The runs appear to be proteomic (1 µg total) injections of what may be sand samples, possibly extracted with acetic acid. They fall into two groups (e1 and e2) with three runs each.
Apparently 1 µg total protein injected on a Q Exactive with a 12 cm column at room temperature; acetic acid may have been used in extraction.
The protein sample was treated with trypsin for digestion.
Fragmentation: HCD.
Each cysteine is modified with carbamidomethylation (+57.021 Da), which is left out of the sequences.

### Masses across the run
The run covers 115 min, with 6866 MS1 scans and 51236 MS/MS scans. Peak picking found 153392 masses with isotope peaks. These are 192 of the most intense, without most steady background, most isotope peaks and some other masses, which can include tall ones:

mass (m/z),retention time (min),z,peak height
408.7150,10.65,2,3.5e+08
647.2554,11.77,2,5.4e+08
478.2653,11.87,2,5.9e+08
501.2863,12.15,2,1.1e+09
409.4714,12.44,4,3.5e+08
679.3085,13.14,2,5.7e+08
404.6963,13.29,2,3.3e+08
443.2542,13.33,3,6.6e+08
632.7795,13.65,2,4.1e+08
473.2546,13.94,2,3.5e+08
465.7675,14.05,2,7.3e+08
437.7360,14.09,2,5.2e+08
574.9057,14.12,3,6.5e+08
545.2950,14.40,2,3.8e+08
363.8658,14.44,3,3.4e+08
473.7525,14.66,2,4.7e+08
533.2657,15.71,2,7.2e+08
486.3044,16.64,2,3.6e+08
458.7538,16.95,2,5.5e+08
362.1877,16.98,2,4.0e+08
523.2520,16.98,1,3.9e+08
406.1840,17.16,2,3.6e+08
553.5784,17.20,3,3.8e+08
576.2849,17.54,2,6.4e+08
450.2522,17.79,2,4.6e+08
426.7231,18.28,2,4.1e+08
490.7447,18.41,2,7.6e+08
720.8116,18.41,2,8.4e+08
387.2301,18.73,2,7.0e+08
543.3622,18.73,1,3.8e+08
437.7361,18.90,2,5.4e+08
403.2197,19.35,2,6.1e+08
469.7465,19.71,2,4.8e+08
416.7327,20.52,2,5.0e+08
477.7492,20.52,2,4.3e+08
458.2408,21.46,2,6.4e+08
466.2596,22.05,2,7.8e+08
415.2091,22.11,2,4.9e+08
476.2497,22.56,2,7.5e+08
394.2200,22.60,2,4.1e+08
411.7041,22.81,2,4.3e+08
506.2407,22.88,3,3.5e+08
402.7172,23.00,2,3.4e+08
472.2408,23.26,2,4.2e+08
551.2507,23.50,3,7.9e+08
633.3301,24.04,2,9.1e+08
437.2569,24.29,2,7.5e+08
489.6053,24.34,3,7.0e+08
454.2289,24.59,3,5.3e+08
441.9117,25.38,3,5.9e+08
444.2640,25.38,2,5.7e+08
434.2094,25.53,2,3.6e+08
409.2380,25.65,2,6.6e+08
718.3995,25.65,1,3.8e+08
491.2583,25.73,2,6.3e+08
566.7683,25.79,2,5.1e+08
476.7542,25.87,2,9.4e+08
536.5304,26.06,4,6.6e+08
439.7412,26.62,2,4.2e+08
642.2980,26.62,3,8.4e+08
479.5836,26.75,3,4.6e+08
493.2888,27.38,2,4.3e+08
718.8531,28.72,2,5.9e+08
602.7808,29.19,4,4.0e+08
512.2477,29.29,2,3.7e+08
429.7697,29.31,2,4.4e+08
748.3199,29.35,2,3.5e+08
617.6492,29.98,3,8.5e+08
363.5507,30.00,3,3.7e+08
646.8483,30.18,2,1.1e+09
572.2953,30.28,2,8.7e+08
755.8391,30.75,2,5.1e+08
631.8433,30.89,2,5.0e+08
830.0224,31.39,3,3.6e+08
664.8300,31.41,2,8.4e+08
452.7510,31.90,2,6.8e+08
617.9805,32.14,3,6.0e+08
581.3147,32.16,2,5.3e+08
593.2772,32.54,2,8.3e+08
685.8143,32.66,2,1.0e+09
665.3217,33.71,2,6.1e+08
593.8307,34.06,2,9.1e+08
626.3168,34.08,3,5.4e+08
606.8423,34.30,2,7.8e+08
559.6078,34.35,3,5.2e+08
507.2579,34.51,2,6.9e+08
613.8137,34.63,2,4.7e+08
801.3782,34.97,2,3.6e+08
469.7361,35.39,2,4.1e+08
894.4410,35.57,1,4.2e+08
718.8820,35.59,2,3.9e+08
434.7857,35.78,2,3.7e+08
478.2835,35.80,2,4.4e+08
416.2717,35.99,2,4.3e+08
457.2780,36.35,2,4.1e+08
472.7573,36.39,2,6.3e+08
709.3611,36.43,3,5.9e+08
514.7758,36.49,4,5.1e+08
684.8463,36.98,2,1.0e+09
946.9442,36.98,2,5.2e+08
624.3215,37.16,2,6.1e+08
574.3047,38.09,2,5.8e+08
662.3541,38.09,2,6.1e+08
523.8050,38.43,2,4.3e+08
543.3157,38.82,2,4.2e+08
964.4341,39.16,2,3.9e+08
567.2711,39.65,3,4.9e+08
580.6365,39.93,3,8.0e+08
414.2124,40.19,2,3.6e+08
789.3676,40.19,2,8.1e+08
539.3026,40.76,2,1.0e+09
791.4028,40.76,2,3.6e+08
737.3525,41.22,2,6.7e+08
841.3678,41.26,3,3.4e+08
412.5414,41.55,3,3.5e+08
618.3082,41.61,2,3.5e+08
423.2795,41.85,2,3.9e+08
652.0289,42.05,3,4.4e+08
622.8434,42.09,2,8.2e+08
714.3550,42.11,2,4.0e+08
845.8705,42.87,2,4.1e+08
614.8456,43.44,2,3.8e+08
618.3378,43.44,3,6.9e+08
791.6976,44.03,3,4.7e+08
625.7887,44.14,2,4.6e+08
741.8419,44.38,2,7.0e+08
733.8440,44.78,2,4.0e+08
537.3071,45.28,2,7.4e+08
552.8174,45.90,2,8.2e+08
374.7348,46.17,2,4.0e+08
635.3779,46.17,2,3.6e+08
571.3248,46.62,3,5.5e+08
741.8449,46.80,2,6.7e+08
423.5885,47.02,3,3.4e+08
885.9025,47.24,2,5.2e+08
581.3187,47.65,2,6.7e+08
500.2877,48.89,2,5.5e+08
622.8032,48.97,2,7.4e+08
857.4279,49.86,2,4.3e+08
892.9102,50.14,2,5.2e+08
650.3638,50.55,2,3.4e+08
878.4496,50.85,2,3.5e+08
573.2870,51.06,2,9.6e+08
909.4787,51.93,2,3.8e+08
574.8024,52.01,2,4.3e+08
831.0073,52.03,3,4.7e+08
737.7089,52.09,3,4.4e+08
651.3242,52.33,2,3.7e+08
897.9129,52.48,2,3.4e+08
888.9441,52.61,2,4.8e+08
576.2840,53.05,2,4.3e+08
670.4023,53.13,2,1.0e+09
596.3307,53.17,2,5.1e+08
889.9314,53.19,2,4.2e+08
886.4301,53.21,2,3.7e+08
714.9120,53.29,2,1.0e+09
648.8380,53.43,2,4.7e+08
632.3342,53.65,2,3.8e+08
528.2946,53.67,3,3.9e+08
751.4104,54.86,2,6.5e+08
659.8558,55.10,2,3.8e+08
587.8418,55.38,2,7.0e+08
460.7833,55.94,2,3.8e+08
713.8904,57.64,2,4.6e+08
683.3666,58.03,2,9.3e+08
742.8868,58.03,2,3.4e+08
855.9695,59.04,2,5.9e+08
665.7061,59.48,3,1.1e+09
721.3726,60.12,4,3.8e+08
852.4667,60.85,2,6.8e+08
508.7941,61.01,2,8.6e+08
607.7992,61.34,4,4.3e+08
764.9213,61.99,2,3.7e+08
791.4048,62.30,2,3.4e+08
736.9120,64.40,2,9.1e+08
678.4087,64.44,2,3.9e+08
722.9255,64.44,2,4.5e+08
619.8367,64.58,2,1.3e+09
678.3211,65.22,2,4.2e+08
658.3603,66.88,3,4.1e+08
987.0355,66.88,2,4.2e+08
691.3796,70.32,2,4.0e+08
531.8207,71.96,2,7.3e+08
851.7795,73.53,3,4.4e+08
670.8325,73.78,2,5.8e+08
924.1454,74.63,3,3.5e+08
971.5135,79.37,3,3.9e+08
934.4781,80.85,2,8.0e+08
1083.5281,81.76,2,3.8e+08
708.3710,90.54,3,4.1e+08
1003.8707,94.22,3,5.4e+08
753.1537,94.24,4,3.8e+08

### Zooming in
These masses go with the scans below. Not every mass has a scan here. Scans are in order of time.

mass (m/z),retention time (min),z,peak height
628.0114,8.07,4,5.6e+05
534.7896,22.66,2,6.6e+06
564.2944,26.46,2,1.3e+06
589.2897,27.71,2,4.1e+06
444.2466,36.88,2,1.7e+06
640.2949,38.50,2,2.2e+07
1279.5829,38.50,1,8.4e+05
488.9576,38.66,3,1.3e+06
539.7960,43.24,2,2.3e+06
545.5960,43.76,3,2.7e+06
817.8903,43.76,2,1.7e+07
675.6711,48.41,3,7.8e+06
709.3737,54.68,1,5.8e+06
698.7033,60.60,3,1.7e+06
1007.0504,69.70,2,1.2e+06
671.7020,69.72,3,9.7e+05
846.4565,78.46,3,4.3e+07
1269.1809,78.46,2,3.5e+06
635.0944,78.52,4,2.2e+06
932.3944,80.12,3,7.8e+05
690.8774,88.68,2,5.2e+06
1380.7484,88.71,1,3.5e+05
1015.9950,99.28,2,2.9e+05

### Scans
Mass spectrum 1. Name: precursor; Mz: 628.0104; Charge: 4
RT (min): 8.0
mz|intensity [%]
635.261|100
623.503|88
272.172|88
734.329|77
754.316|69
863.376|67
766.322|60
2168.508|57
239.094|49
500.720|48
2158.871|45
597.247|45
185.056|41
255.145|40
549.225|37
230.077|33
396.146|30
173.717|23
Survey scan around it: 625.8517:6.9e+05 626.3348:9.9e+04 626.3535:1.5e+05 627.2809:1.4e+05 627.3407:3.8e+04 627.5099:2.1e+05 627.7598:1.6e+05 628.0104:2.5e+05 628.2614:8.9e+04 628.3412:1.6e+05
What each peak is: 635.261 = y5, 734.329 = y6, 863.376 = y7, 500.720 = y8^2, 766.322 = y12^2, 230.077 = b2
Suggested sequence: DNEEHHVDHQEHHEVSDEER with an M+2 precursor, leaning; or DNEEHHVDHQ[Deamidated]EHHEVSDEER with an M+1 precursor, doubtful; or DN[Deamidated]EEHHVDHQEHHEVSDEER with an M+1 precursor, doubtful

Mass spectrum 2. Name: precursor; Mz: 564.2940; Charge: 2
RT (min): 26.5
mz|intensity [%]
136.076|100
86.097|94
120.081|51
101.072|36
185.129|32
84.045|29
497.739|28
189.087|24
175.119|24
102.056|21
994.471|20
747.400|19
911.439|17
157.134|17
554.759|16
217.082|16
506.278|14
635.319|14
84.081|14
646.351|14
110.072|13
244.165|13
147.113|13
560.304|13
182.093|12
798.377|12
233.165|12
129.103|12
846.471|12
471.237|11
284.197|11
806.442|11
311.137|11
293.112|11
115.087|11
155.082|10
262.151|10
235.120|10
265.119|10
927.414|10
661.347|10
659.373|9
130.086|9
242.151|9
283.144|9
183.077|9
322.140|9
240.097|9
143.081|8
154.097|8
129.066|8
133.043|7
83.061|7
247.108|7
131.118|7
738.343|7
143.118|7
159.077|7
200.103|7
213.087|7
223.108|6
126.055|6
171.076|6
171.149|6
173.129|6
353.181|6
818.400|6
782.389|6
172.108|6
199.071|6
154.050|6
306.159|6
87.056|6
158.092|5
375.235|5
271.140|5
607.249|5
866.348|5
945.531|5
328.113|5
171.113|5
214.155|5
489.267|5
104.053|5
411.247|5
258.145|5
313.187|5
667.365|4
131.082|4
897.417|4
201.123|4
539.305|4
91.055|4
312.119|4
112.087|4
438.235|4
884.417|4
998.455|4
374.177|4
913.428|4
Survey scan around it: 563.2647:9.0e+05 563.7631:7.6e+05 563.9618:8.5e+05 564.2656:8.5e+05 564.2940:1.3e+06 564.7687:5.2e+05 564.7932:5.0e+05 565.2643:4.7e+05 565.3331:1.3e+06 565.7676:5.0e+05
What each peak is: 147.113 = y1, 244.165 = y2, 489.267 = y5, 560.304 = y6, 659.373 = y7, 806.442 = y8, 159.077 = b2, 322.140 = b3, 884.417 = b9, 129.103 = y1-H2O, 130.086 = y1-NH3, 313.187 = y3-H2O, 131.082 = a2, 84.081 = imm(K-NH3), 120.081 = imm(F), 136.076 = imm(Y)
Suggested sequence: TGYFVATGSPK, confident

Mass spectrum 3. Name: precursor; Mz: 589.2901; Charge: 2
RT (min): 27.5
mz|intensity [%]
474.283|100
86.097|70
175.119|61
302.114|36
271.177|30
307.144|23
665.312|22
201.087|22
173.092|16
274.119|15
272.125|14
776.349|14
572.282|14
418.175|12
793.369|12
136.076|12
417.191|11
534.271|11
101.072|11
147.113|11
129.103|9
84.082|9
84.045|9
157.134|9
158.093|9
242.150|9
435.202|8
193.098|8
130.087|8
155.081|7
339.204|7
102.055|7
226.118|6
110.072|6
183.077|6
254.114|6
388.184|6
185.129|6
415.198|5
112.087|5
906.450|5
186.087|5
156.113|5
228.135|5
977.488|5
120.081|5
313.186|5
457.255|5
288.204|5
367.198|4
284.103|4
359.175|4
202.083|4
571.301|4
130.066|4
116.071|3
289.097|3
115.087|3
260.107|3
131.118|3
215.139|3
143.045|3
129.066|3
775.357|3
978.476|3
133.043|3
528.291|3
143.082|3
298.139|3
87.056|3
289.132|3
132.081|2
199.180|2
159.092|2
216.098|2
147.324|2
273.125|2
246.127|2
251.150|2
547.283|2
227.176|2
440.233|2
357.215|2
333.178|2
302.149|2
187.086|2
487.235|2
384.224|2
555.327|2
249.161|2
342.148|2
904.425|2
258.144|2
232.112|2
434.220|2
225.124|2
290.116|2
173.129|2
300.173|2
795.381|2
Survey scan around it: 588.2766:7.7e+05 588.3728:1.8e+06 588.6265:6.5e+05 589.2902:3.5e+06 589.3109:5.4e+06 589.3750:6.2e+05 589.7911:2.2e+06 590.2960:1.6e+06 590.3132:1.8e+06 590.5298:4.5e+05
What each peak is: 147.113 = y1, 307.144 = y2, 435.202 = y3, 534.271 = y4, 665.312 = y5, 793.369 = y6, 906.450 = y7, 977.488 = y8, 201.087 = b2, 272.125 = b3, 129.103 = y1-H2O, 130.087 = y1-NH3, 289.132 = y2-H2O, 290.116 = y2-NH3, 417.191 = y3-H2O, 418.175 = y3-NH3, 776.349 = y6-NH3, 183.077 = b2-H2O, 254.114 = b3-H2O, 367.198 = b4-H2O, 102.055 = a1, 173.092 = a2, 313.186 = int ALQ, 359.175 = int QMV, 384.224 = int AALQ, 487.235 = int QMVQ, 84.045 = imm(E-H2O), 84.082 = imm(K-NH3), 86.097 = imm(L/I), 101.072 = imm(Q), 133.043 = imm(C(cam))
Suggested sequence: EAALQMVQCK, confident

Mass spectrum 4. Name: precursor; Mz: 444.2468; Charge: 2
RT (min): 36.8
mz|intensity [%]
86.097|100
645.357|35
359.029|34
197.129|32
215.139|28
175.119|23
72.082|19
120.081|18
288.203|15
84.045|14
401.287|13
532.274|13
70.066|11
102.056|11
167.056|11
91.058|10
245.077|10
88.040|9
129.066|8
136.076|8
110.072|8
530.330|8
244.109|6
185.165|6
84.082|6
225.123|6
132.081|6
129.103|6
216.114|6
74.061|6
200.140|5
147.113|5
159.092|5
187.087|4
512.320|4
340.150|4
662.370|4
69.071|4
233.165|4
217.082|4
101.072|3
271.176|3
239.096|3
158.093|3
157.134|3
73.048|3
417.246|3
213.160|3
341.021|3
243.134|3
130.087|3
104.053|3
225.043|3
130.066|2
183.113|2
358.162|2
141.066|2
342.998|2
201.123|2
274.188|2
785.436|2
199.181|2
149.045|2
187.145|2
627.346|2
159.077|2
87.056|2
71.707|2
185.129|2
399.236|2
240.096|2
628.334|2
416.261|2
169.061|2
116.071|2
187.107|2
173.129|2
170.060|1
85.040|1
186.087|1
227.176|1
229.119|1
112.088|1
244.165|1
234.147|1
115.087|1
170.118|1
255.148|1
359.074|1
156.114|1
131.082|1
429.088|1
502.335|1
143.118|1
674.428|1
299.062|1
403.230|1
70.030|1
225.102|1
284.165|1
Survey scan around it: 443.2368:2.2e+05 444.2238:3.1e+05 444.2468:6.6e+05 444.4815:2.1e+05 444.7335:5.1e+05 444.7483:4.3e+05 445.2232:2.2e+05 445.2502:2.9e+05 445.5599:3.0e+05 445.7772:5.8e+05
What each peak is: 175.119 = y1, 288.203 = y2, 401.287 = y3, 530.330 = y4, 645.357 = y5, 243.134 = b2, 358.162 = b3, 158.093 = y1-NH3, 271.176 = y2-NH3, 512.320 = y4-H2O, 627.346 = y5-H2O, 628.334 = y5-NH3, 225.123 = b2-H2O, 340.150 = b3-H2O, 102.056 = a1, 215.139 = a2, 199.181 = int LL-CO, 201.123 = int ID-CO, 217.082 = int DE-CO, 227.176 = int LL, 229.119 = int ID, 245.077 = int DE, 84.045 = imm(E-H2O), 86.097 = imm(L/I), 88.040 = imm(D), 112.088 = imm(R-NH3)
Suggested sequence: EIDELLR, confident

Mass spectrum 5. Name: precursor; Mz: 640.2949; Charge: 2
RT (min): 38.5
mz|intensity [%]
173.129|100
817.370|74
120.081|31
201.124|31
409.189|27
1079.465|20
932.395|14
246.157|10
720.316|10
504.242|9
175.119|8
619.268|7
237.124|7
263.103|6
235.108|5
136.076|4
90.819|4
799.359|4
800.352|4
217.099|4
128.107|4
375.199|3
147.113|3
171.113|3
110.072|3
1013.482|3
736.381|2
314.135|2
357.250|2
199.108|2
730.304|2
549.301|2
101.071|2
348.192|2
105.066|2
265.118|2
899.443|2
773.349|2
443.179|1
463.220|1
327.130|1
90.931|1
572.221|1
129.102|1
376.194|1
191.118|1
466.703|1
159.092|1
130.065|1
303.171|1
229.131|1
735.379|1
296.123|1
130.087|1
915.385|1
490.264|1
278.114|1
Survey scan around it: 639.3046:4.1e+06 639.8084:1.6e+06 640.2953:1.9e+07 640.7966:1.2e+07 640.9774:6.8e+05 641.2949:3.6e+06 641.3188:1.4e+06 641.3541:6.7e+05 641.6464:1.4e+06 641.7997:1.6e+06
What each peak is: 175.119 = y1, 246.157 = y2, 375.199 = y3, 504.242 = y4, 619.268 = y5, 720.316 = y6, 817.370 = y7, 409.189 = y7^2, 932.395 = y8, 466.703 = y8^2, 1079.465 = y9, 201.124 = b2, 348.192 = b3, 463.220 = b4, 229.131 = y2-NH3, 799.359 = y7-H2O, 173.129 = a2, 171.113 = int PT-CO, 199.108 = int PT, 235.108 = int FD-CO, 263.103 = int FD, 296.123 = int DPT-H2O, 314.135 = int DPT, 443.179 = int PTDE, 572.221 = int PTDEE, 120.081 = imm(F)
Suggested sequence: SIFDPTDEEAR, confident

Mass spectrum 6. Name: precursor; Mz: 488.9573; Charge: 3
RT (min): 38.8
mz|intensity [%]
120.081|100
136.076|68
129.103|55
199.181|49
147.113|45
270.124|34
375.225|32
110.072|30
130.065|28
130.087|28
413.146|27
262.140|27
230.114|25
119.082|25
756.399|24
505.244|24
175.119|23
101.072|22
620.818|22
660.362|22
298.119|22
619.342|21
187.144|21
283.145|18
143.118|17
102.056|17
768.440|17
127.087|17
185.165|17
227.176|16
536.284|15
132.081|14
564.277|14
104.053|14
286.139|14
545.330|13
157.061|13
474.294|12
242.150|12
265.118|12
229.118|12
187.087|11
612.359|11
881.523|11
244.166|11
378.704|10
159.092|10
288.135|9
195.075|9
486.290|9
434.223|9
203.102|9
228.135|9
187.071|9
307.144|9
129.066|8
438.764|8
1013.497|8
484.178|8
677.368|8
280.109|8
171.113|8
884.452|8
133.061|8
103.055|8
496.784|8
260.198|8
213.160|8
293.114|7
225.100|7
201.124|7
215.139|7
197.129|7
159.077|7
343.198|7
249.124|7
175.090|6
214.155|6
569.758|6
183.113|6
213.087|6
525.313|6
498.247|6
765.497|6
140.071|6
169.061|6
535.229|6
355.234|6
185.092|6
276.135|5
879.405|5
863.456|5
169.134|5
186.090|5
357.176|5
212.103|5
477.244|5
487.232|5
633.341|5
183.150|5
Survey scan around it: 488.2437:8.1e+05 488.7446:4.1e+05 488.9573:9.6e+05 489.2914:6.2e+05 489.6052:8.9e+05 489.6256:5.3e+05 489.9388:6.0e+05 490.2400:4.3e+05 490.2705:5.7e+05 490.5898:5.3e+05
What each peak is: 147.113 = y1, 260.198 = y2, 525.313 = y4, 768.440 = y7, 881.523 = y8, 230.114 = b2, 343.198 = b3, 129.103 = y1-H2O, 130.087 = y1-NH3, 496.784 = y9-NH3^2, 212.103 = b2-H2O, 213.087 = b2-NH3, 101.072 = imm(Q), 110.072 = imm(H)
Suggested sequence: TQLLQLGVSHQLK, fairly confident

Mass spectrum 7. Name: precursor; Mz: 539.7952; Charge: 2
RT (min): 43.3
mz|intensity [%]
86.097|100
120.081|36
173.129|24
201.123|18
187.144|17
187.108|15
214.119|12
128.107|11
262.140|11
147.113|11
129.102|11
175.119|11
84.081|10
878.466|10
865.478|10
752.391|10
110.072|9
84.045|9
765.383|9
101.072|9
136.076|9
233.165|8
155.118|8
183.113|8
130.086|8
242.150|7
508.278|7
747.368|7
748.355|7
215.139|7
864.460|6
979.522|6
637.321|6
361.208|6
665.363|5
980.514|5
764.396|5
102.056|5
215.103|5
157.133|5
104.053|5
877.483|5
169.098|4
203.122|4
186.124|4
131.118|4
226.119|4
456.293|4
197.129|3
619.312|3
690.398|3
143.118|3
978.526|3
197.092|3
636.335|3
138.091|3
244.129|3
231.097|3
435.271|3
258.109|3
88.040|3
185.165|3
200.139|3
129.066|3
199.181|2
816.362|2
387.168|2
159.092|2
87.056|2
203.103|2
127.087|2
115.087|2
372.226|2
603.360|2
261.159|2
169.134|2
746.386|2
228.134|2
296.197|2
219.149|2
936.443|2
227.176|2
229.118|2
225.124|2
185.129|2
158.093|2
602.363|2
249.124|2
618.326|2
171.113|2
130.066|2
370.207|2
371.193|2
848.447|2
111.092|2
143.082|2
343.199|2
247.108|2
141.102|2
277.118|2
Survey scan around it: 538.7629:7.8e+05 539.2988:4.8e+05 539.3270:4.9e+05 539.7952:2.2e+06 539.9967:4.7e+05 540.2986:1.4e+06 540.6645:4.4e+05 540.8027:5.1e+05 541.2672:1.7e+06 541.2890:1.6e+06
What each peak is: 147.113 = y1, 262.140 = y2, 361.208 = y3, 508.278 = y4, 637.321 = y5, 765.383 = y6, 878.466 = y7, 979.522 = y8, 201.123 = b2, 129.102 = y1-H2O, 130.086 = y1-NH3, 244.129 = y2-H2O, 343.199 = y3-H2O, 619.312 = y5-H2O, 747.368 = y6-H2O, 748.355 = y6-NH3, 183.113 = b2-H2O, 296.197 = b3-H2O, 173.129 = a2, 187.108 = int VD-CO, 187.144 = int TI-CO, 197.129 = int TI-H2O, 215.103 = int VD, 215.139 = int TI, 242.150 = int IQ, 249.124 = int Q[Deamidated]F-CO, 258.109 = int QQ[Deamidated], 277.118 = int Q[Deamidated]F, 371.193 = int IQQ[Deamidated], 84.045 = imm(Q-NH3), 84.081 = imm(K-NH3), 86.097 = imm(L/I), 88.040 = imm(D), 101.072 = imm(Q), 120.081 = imm(F)
Suggested sequence: VTIQQ[Deamidated]FVDK, tentative; or VTIQ[Deamidated]QFVDK, tentative; or VTIQQFVDK with an M+1 precursor, doubtful

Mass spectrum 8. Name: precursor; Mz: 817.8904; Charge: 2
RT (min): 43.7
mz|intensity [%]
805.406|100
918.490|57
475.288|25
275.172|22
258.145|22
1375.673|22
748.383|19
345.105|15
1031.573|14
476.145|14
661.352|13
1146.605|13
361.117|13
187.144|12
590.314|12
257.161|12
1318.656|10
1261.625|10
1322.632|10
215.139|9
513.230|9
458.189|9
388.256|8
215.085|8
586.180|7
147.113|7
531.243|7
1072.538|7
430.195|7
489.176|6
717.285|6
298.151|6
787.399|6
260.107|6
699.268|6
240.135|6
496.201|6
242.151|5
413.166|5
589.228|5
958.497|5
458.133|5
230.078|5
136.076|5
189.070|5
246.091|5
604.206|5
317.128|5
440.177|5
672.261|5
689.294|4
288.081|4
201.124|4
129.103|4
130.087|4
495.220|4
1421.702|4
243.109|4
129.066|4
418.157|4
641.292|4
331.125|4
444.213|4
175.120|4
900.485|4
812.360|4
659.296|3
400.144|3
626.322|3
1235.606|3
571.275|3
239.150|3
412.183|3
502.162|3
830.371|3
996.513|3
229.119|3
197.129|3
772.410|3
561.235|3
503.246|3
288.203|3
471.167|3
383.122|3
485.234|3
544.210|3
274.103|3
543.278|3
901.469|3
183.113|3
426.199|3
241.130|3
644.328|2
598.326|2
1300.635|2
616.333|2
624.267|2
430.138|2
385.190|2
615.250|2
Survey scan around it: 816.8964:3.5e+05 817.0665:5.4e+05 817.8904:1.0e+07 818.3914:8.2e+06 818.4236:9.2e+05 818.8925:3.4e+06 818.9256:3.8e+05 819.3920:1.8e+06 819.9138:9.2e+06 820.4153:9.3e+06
What each peak is: 147.113 = y1, 275.172 = y2, 388.256 = y3, 475.288 = y4, 590.314 = y5, 661.352 = y6, 748.383 = y7, 805.406 = y8, 918.490 = y9, 1031.573 = y10, 1146.605 = y11, 1261.625 = y12, 1318.656 = y13, 1375.673 = y14, 129.066 = b2, 260.107 = b3, 317.128 = b4, 489.176 = b6, 604.206 = b7, 717.285 = b8, 830.371 = b9, 129.103 = y1-H2O, 130.087 = y1-NH3, 257.161 = y2-H2O, 258.145 = y2-NH3, 644.328 = y6-NH3, 787.399 = y8-H2O, 900.485 = y9-H2O, 901.469 = y9-NH3, 1300.635 = y13-H2O, 471.167 = b6-H2O, 812.360 = b9-H2O, 689.294 = a8, 183.113 = int SI-H2O, 189.070 = int MG, 201.124 = int SI, 229.119 = int DL, 230.078 = int GGD, 242.151 = int IQ, 246.091 = int MGG, 274.103 = int SAD, 288.081 = int GDD, 331.125 = int GSAD, 345.105 = int GGDD, 361.117 = int MGGD
Suggested sequence: GAMGGDDLLGSADSIQK, confident
Probable co-eluting peptide: TIVSYNGENLQELR, charge 2, m/z 818.42; its peaks: 175.120 = y1, 215.139 = b2, 288.203 = y2, 958.497 = y8, 1072.538 = y9, 1235.606 = y10, 1322.632 = y11, 1421.702 = y12

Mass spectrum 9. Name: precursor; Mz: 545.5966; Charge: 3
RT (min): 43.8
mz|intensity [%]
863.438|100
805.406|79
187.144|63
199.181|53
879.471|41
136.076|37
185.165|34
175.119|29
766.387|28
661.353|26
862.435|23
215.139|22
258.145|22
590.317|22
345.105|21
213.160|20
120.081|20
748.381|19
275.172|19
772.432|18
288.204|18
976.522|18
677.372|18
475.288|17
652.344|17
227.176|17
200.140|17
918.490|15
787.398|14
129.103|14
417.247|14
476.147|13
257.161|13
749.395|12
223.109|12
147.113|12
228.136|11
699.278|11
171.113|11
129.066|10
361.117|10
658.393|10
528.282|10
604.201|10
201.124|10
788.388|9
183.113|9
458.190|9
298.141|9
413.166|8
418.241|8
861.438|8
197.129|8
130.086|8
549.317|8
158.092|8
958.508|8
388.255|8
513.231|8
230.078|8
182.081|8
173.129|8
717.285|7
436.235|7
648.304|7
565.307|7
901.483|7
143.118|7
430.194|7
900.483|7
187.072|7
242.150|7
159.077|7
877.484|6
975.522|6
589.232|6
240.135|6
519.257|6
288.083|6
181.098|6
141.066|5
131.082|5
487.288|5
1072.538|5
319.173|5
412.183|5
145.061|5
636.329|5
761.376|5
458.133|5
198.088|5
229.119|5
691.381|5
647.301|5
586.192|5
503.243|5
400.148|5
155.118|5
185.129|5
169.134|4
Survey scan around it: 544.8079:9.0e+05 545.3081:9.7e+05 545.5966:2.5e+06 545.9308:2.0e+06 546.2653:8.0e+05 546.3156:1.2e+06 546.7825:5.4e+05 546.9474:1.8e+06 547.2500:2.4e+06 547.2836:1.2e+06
Same neutral mass as scan 8, at another charge and at about the same time. Recurring here: scan 8's y2, y3, y4, y5, y6, y7, y8 and y9.
What each peak is: 147.113 = y1, 275.172 = y2, 388.255 = y3, 475.288 = y4, 590.317 = y5, 661.353 = y6, 748.381 = y7, 805.406 = y8, 918.490 = y9, 129.066 = b2, 604.201 = b7, 717.285 = b8, 129.103 = y1-H2O, 130.086 = y1-NH3, 257.161 = y2-H2O, 258.145 = y2-NH3, 787.398 = y8-H2O, 788.388 = y8-NH3, 900.483 = y9-H2O, 586.192 = b7-H2O, 699.278 = b8-H2O, 230.078 = int GGD, 288.083 = int GDD, 345.105 = int GGDD, 361.117 = int MGGD, 901.483 = y9-H2O+i
Suggested sequence: GAMGGDDLLGSADSIQK, confident

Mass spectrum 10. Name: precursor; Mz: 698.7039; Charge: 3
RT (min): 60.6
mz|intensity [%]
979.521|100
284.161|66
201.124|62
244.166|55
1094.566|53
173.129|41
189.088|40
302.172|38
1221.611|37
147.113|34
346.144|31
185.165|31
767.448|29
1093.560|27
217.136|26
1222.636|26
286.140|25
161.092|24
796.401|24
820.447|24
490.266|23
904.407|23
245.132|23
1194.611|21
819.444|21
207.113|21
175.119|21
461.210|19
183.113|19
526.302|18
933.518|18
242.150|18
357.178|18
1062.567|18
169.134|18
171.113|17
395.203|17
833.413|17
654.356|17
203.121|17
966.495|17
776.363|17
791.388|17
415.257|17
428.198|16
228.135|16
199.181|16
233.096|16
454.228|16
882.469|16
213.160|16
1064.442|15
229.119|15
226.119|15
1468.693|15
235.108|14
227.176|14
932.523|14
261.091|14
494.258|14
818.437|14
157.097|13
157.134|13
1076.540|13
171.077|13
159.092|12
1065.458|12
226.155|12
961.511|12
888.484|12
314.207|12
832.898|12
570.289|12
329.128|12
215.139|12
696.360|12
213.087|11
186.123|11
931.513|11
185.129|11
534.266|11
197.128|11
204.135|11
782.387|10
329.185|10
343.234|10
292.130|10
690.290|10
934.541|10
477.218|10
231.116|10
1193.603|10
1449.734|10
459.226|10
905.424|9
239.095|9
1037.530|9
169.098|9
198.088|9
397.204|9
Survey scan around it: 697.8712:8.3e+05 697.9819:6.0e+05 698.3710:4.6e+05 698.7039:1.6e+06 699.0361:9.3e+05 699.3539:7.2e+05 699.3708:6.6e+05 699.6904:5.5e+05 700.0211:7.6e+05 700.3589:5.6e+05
What each peak is: 147.113 = y1, 207.113 = y3^2, 526.302 = y4, 654.356 = y5, 767.448 = y6, 882.469 = y7, 979.521 = y8, 490.266 = y8^2, 1093.560 = y9, 1221.611 = y11, 1449.734 = y13, 189.088 = b2, 302.172 = b3, 415.257 = b4, 395.203 = y3-H2O, 961.511 = y8-H2O, 1076.540 = y9-NH3, 171.077 = b2-H2O, 284.161 = b3-H2O, 1194.611 = b12-H2O, 161.092 = a2, 242.150 = int LGA, 286.140 = int DLG, 314.207 = int SIL, 346.144 = int MVD, 357.178 = int DIQ, 454.228 = int PDIQ, 459.226 = int LMVD, 696.360 = int PDIQIE
Suggested sequence: TSILMVDLGANPDIQIEHK, confident
Probable co-eluting peptide: TSINVLGDAMGAGIVYHYSK, charge 3, m/z 699.36; its peaks: 534.266 = y4, 796.401 = y6, 1094.566 = y10, 1468.693 = y14

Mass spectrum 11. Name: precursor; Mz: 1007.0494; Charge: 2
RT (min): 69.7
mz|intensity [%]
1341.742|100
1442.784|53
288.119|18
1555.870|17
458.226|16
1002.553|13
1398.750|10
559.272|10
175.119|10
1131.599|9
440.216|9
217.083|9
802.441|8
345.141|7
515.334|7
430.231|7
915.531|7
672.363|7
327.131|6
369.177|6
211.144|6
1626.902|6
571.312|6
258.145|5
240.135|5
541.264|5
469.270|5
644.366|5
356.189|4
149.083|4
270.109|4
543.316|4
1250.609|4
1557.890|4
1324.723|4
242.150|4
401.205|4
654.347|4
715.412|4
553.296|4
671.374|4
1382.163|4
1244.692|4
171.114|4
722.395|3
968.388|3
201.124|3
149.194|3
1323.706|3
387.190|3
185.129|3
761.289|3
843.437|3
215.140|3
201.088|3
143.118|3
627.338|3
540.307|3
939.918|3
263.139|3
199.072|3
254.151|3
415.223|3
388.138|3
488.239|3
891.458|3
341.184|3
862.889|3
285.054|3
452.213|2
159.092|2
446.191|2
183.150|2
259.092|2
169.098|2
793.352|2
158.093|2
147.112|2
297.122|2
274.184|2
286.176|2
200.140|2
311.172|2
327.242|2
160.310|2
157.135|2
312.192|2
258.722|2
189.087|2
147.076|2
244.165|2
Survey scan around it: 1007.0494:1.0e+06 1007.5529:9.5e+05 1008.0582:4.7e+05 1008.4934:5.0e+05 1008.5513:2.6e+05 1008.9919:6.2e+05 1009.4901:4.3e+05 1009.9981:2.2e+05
What each peak is: 175.119 = y1, 274.184 = y2, 515.334 = y4, 644.366 = y5, 715.412 = y6, 802.441 = y7, 915.531 = y8, 1002.553 = y9, 1131.599 = y10, 1244.692 = y11, 1341.742 = y12, 671.374 = y12^2, 1442.784 = y13, 1555.870 = y14, 1626.902 = y15, 171.114 = b2, 258.145 = b3, 387.190 = b4, 458.226 = b5, 571.312 = b6, 672.363 = b7, 158.093 = y1-NH3, 627.338 = y5-NH3, 1323.706 = y12-H2O, 1324.723 = y12-NH3, 240.135 = b3-H2O, 369.177 = b4-H2O, 440.216 = b5-H2O, 553.296 = b6-H2O, 654.347 = b7-H2O, 143.118 = a2, 430.231 = a5, 543.316 = a6, 157.135 = int AI-CO, 183.150 = int PL-CO, 185.129 = int AI, 189.087 = int SE-CO, 199.072 = int SE-H2O, 201.088 = int EA, 201.124 = int IS, 211.144 = int PL, 215.140 = int IT, 217.083 = int SE, 242.150 = int QL, 270.109 = int SEA-H2O, 286.176 = int AIT, 288.119 = int SEA, 312.192 = int ITP, 401.205 = int ISEA, 415.223 = int EAIT, 540.307 = int PLESL
Suggested sequence: GISEAITPLESLSAEQLVR, confident

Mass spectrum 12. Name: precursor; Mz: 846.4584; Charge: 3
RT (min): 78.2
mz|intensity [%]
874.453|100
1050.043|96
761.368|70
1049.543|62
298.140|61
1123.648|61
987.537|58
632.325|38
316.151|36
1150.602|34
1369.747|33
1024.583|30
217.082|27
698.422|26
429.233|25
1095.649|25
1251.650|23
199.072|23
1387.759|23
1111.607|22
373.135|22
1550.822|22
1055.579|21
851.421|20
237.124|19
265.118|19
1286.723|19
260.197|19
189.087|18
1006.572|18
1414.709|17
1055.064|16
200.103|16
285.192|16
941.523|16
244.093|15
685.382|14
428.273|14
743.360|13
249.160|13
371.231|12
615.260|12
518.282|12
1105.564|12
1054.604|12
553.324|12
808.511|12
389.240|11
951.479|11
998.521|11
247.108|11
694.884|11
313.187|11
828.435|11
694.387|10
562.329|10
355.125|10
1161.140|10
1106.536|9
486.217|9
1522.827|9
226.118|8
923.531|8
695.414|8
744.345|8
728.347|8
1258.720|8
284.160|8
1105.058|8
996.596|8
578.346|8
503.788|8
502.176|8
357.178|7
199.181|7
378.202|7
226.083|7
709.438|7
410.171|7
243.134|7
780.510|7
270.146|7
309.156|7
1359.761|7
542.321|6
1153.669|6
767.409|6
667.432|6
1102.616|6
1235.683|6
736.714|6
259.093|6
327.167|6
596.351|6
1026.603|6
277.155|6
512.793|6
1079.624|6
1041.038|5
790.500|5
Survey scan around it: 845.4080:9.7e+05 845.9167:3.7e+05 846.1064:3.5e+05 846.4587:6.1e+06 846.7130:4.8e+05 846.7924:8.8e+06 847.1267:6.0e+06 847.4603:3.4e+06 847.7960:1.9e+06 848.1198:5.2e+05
What each peak is: 260.197 = y2, 389.240 = y3, 518.282 = y4, 632.325 = y5, 761.368 = y6, 874.453 = y7, 987.537 = y8, 1150.602 = y9, 1251.650 = y10, 1414.709 = y11, 998.521 = y16^2, 1055.064 = y17^2, 1111.607 = y18^2, 1161.140 = y19^2, 217.082 = b2, 316.151 = b3, 429.233 = b4, 542.321 = b5, 698.422 = b6, 923.531 = b8, 1024.583 = b9, 512.793 = b9^2, 1123.648 = b10, 562.329 = b10^2, 1286.723 = b11, 1387.759 = b12, 694.387 = b12^2, 1550.822 = b13, 371.231 = y3-H2O, 743.360 = y6-H2O, 744.345 = y6-NH3, 199.072 = b2-H2O, 298.140 = b3-H2O, 1006.572 = b9-H2O, 503.788 = b9-H2O^2, 553.324 = b10-H2O^2, 1369.747 = b12-H2O, 685.382 = b12-H2O^2, 767.409 = b13-NH3^2, 189.087 = a2, 1095.649 = a10, 1258.720 = a11, 1359.761 = a12, 1522.827 = a13, 226.083 = int EN-H2O, 226.118 = int PQ, 237.124 = int YT-CO, 243.134 = int LE, 244.093 = int EN, 247.108 = int YT-H2O, 249.160 = int YI-CO, 259.093 = int EE, 265.118 = int YT, 277.155 = int YI, 309.156 = int PQT-H2O, 327.167 = int PQT, 355.125 = int ENE-H2O, 357.178 = int LEN, 373.135 = int ENE, 378.202 = int TYI, 486.217 = int LENE, 502.176 = int ENEE, 694.884 = b12^2+i
Suggested sequence: DTVLIRPQTVYTYILENEELK, confident

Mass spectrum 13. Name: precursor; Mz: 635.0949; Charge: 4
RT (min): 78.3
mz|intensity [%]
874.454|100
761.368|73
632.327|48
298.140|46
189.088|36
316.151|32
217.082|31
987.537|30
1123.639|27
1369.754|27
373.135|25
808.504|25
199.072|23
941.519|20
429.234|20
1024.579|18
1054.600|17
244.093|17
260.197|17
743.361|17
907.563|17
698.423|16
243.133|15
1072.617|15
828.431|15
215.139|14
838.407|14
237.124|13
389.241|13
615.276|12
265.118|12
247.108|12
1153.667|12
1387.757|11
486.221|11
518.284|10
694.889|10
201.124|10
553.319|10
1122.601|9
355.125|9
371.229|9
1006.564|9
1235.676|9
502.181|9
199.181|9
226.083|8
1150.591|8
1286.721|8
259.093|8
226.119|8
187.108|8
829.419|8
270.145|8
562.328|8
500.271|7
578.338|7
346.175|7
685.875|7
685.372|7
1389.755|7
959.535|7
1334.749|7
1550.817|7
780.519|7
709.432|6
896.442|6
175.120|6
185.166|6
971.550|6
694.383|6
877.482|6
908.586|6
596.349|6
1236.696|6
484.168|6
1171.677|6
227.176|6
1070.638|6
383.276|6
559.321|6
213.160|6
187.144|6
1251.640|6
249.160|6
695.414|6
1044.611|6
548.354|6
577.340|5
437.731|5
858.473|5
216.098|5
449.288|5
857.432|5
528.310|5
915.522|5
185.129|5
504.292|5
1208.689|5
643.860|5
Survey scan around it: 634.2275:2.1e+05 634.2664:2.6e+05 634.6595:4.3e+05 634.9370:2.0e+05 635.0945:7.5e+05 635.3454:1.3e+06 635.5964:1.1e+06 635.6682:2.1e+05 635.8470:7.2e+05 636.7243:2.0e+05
Same neutral mass as scan 12, at another charge and at about the same time. Shared peaks include scan 12's y3, y4, y5, y6, y7, y8, y9 and y10.
What each peak is: 260.197 = y2, 389.241 = y3, 518.284 = y4, 632.327 = y5, 761.368 = y6, 874.454 = y7, 437.731 = y7^2, 987.537 = y8, 1150.591 = y9, 1251.640 = y10, 217.082 = b2, 316.151 = b3, 429.234 = b4, 698.423 = b6, 1024.579 = b9, 1123.639 = b10, 562.328 = b10^2, 1286.721 = b11, 643.860 = b11^2, 1387.757 = b12, 694.383 = b12^2, 1550.817 = b13, 371.229 = y3-H2O, 500.271 = y4-H2O, 743.361 = y6-H2O, 857.432 = y7-NH3, 199.072 = b2-H2O, 298.140 = b3-H2O, 1006.564 = b9-H2O, 553.319 = b10-H2O^2, 1369.754 = b12-H2O, 685.372 = b12-H2O^2, 685.875 = b12-NH3^2, 189.088 = a2, 185.166 = int VL-CO, 199.181 = int LI-CO, 201.124 = int TV, 213.160 = int VL, 215.139 = int LE-CO, 216.098 = int EN-CO, 226.083 = int EN-H2O, 226.119 = int PQ, 227.176 = int LI, 237.124 = int YT-CO, 243.133 = int LE, 244.093 = int EN, 247.108 = int YT-H2O, 259.093 = int EE, 265.118 = int YT, 355.125 = int ENE-H2O, 373.135 = int ENE, 383.276 = int LIR, 486.221 = int LENE, 502.181 = int ENEE, 694.889 = b12^2+i
Suggested sequence: DTVLIRPQTVYTYILENEELK, confident

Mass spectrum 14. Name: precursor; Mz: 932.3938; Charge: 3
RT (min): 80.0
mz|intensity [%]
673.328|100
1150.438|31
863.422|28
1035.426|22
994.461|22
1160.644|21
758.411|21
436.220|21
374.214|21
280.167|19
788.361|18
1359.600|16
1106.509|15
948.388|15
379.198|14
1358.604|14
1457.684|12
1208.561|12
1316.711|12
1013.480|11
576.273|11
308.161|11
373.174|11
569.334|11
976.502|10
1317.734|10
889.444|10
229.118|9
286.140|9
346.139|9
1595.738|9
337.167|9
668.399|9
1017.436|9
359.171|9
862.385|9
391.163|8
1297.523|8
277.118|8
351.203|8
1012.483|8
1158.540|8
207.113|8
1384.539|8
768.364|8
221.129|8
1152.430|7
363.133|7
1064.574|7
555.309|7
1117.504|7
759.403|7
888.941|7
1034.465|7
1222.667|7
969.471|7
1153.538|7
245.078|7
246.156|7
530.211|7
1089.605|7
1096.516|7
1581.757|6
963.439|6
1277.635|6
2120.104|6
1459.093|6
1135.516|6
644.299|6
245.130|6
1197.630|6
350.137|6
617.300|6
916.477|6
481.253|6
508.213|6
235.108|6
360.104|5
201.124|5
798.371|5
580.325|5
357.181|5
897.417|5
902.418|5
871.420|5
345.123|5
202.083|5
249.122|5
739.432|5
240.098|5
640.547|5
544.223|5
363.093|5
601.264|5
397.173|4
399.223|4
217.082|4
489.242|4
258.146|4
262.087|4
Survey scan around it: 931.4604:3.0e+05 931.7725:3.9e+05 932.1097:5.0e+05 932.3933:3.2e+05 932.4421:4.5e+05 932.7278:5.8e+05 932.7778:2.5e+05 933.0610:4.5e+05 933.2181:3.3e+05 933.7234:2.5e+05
What each peak is: 246.156 = y2, 374.214 = y3, 489.242 = y4, 576.273 = y5, 673.328 = y6, 337.167 = y6^2, 788.361 = y7, 948.388 = y8, 1035.426 = y9, 1150.438 = y10, 1297.523 = y11, 1384.539 = y12, 258.146 = b3, 373.174 = b4, 617.300 = b6, 862.385 = b8, 963.439 = b9, 1034.465 = b10, 1135.516 = b11, 1017.436 = b10-NH3, 1117.504 = b11-H2O, 286.140 = int GLD, 350.137 = int SFD, 359.171 = int PFN
Suggested sequence: SGLDPFNMTATFESFDSCDPSDQAR, confident

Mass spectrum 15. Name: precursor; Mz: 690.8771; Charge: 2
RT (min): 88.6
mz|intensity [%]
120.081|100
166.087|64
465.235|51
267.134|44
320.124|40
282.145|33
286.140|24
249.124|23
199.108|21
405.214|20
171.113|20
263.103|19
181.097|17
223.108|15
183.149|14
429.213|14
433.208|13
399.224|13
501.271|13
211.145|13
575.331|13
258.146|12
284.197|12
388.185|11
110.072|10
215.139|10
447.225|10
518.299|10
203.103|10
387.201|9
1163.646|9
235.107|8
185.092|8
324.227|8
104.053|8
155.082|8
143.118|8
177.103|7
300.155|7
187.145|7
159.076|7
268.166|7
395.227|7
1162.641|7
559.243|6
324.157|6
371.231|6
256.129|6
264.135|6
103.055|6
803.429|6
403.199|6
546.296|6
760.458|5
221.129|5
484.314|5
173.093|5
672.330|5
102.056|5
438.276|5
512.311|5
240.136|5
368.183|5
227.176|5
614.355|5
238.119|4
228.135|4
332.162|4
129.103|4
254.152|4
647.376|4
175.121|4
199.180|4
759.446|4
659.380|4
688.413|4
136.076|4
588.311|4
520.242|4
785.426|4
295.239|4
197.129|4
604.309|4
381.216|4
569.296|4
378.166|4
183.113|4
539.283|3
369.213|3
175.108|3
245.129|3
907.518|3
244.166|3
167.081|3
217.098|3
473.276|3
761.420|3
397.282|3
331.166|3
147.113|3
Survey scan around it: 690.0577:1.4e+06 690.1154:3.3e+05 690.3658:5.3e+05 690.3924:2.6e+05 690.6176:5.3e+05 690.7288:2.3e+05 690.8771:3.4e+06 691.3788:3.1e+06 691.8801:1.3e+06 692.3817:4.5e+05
What each peak is: 166.087 = y1, 267.134 = y2, 368.183 = y3, 465.235 = y4, 263.103 = b2, 320.124 = b3, 433.208 = b4, 546.296 = b5, 659.380 = b6, 803.429 = b8, 249.124 = y2-H2O, 447.225 = y4-H2O, 785.426 = b8-H2O, 235.107 = a2, 405.214 = a4, 518.299 = a5, 240.136 = int LSG-H2O, 258.146 = int LSG, 268.166 = int GLP, 282.145 = int PTT-H2O, 284.197 = int GLL, 286.140 = int DGL, 300.155 = int PTT, 369.213 = int GLPT, 371.231 = int LLSG, 397.282 = int GLLL, 399.224 = int DGLL, 120.081 = imm(F)
Suggested sequence: FDGLLLSGLPTTF, confident

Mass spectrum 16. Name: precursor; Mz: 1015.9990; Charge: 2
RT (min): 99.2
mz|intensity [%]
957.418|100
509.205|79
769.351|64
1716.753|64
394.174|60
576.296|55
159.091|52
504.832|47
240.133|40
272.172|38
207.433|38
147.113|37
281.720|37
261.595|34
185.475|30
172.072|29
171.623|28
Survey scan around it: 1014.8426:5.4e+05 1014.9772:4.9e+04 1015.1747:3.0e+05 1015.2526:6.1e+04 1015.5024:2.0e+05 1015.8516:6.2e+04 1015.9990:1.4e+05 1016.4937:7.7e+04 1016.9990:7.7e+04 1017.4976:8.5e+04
What each peak is: 147.113 = y1, 394.174 = y3, 509.205 = y4, 769.351 = y6, 957.418 = y8
Suggested sequence: FSIGDVNQLVGMFIDSCK with an M+1 precursor, fairly confident

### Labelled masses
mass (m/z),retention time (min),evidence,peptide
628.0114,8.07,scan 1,DNEEHHVDHQEHHEVSDEER with an M+2 precursor (uncertain)
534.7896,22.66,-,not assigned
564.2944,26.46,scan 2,TGYFVATGSPK
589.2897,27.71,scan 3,EAALQMVQCK
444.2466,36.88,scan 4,EIDELLR
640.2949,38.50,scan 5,SIFDPTDEEAR
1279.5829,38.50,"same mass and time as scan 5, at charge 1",SIFDPTDEEAR
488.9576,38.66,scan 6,TQLLQLGVSHQLK
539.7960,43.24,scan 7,VTIQQ[Deamidated]FVDK (modification uncertain)
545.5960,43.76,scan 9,GAMGGDDLLGSADSIQK
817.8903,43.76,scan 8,GAMGGDDLLGSADSIQK
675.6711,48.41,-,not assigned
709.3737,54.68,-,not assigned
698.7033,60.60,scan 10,TSILMVDLGANPDIQIEHK
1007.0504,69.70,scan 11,GISEAITPLESLSAEQLVR
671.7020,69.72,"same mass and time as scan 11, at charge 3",GISEAITPLESLSAEQLVR
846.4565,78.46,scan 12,DTVLIRPQTVYTYILENEELK
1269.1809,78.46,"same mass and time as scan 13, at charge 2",DTVLIRPQTVYTYILENEELK
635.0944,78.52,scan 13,DTVLIRPQTVYTYILENEELK
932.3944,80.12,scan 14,SGLDPFNMTATFESFDSCDPSDQAR
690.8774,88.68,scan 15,FDGLLLSGLPTTF
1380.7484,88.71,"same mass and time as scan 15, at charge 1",FDGLLLSGLPTTF
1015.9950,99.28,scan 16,FSIGDVNQLVGMFIDSCK with an M+1 precursor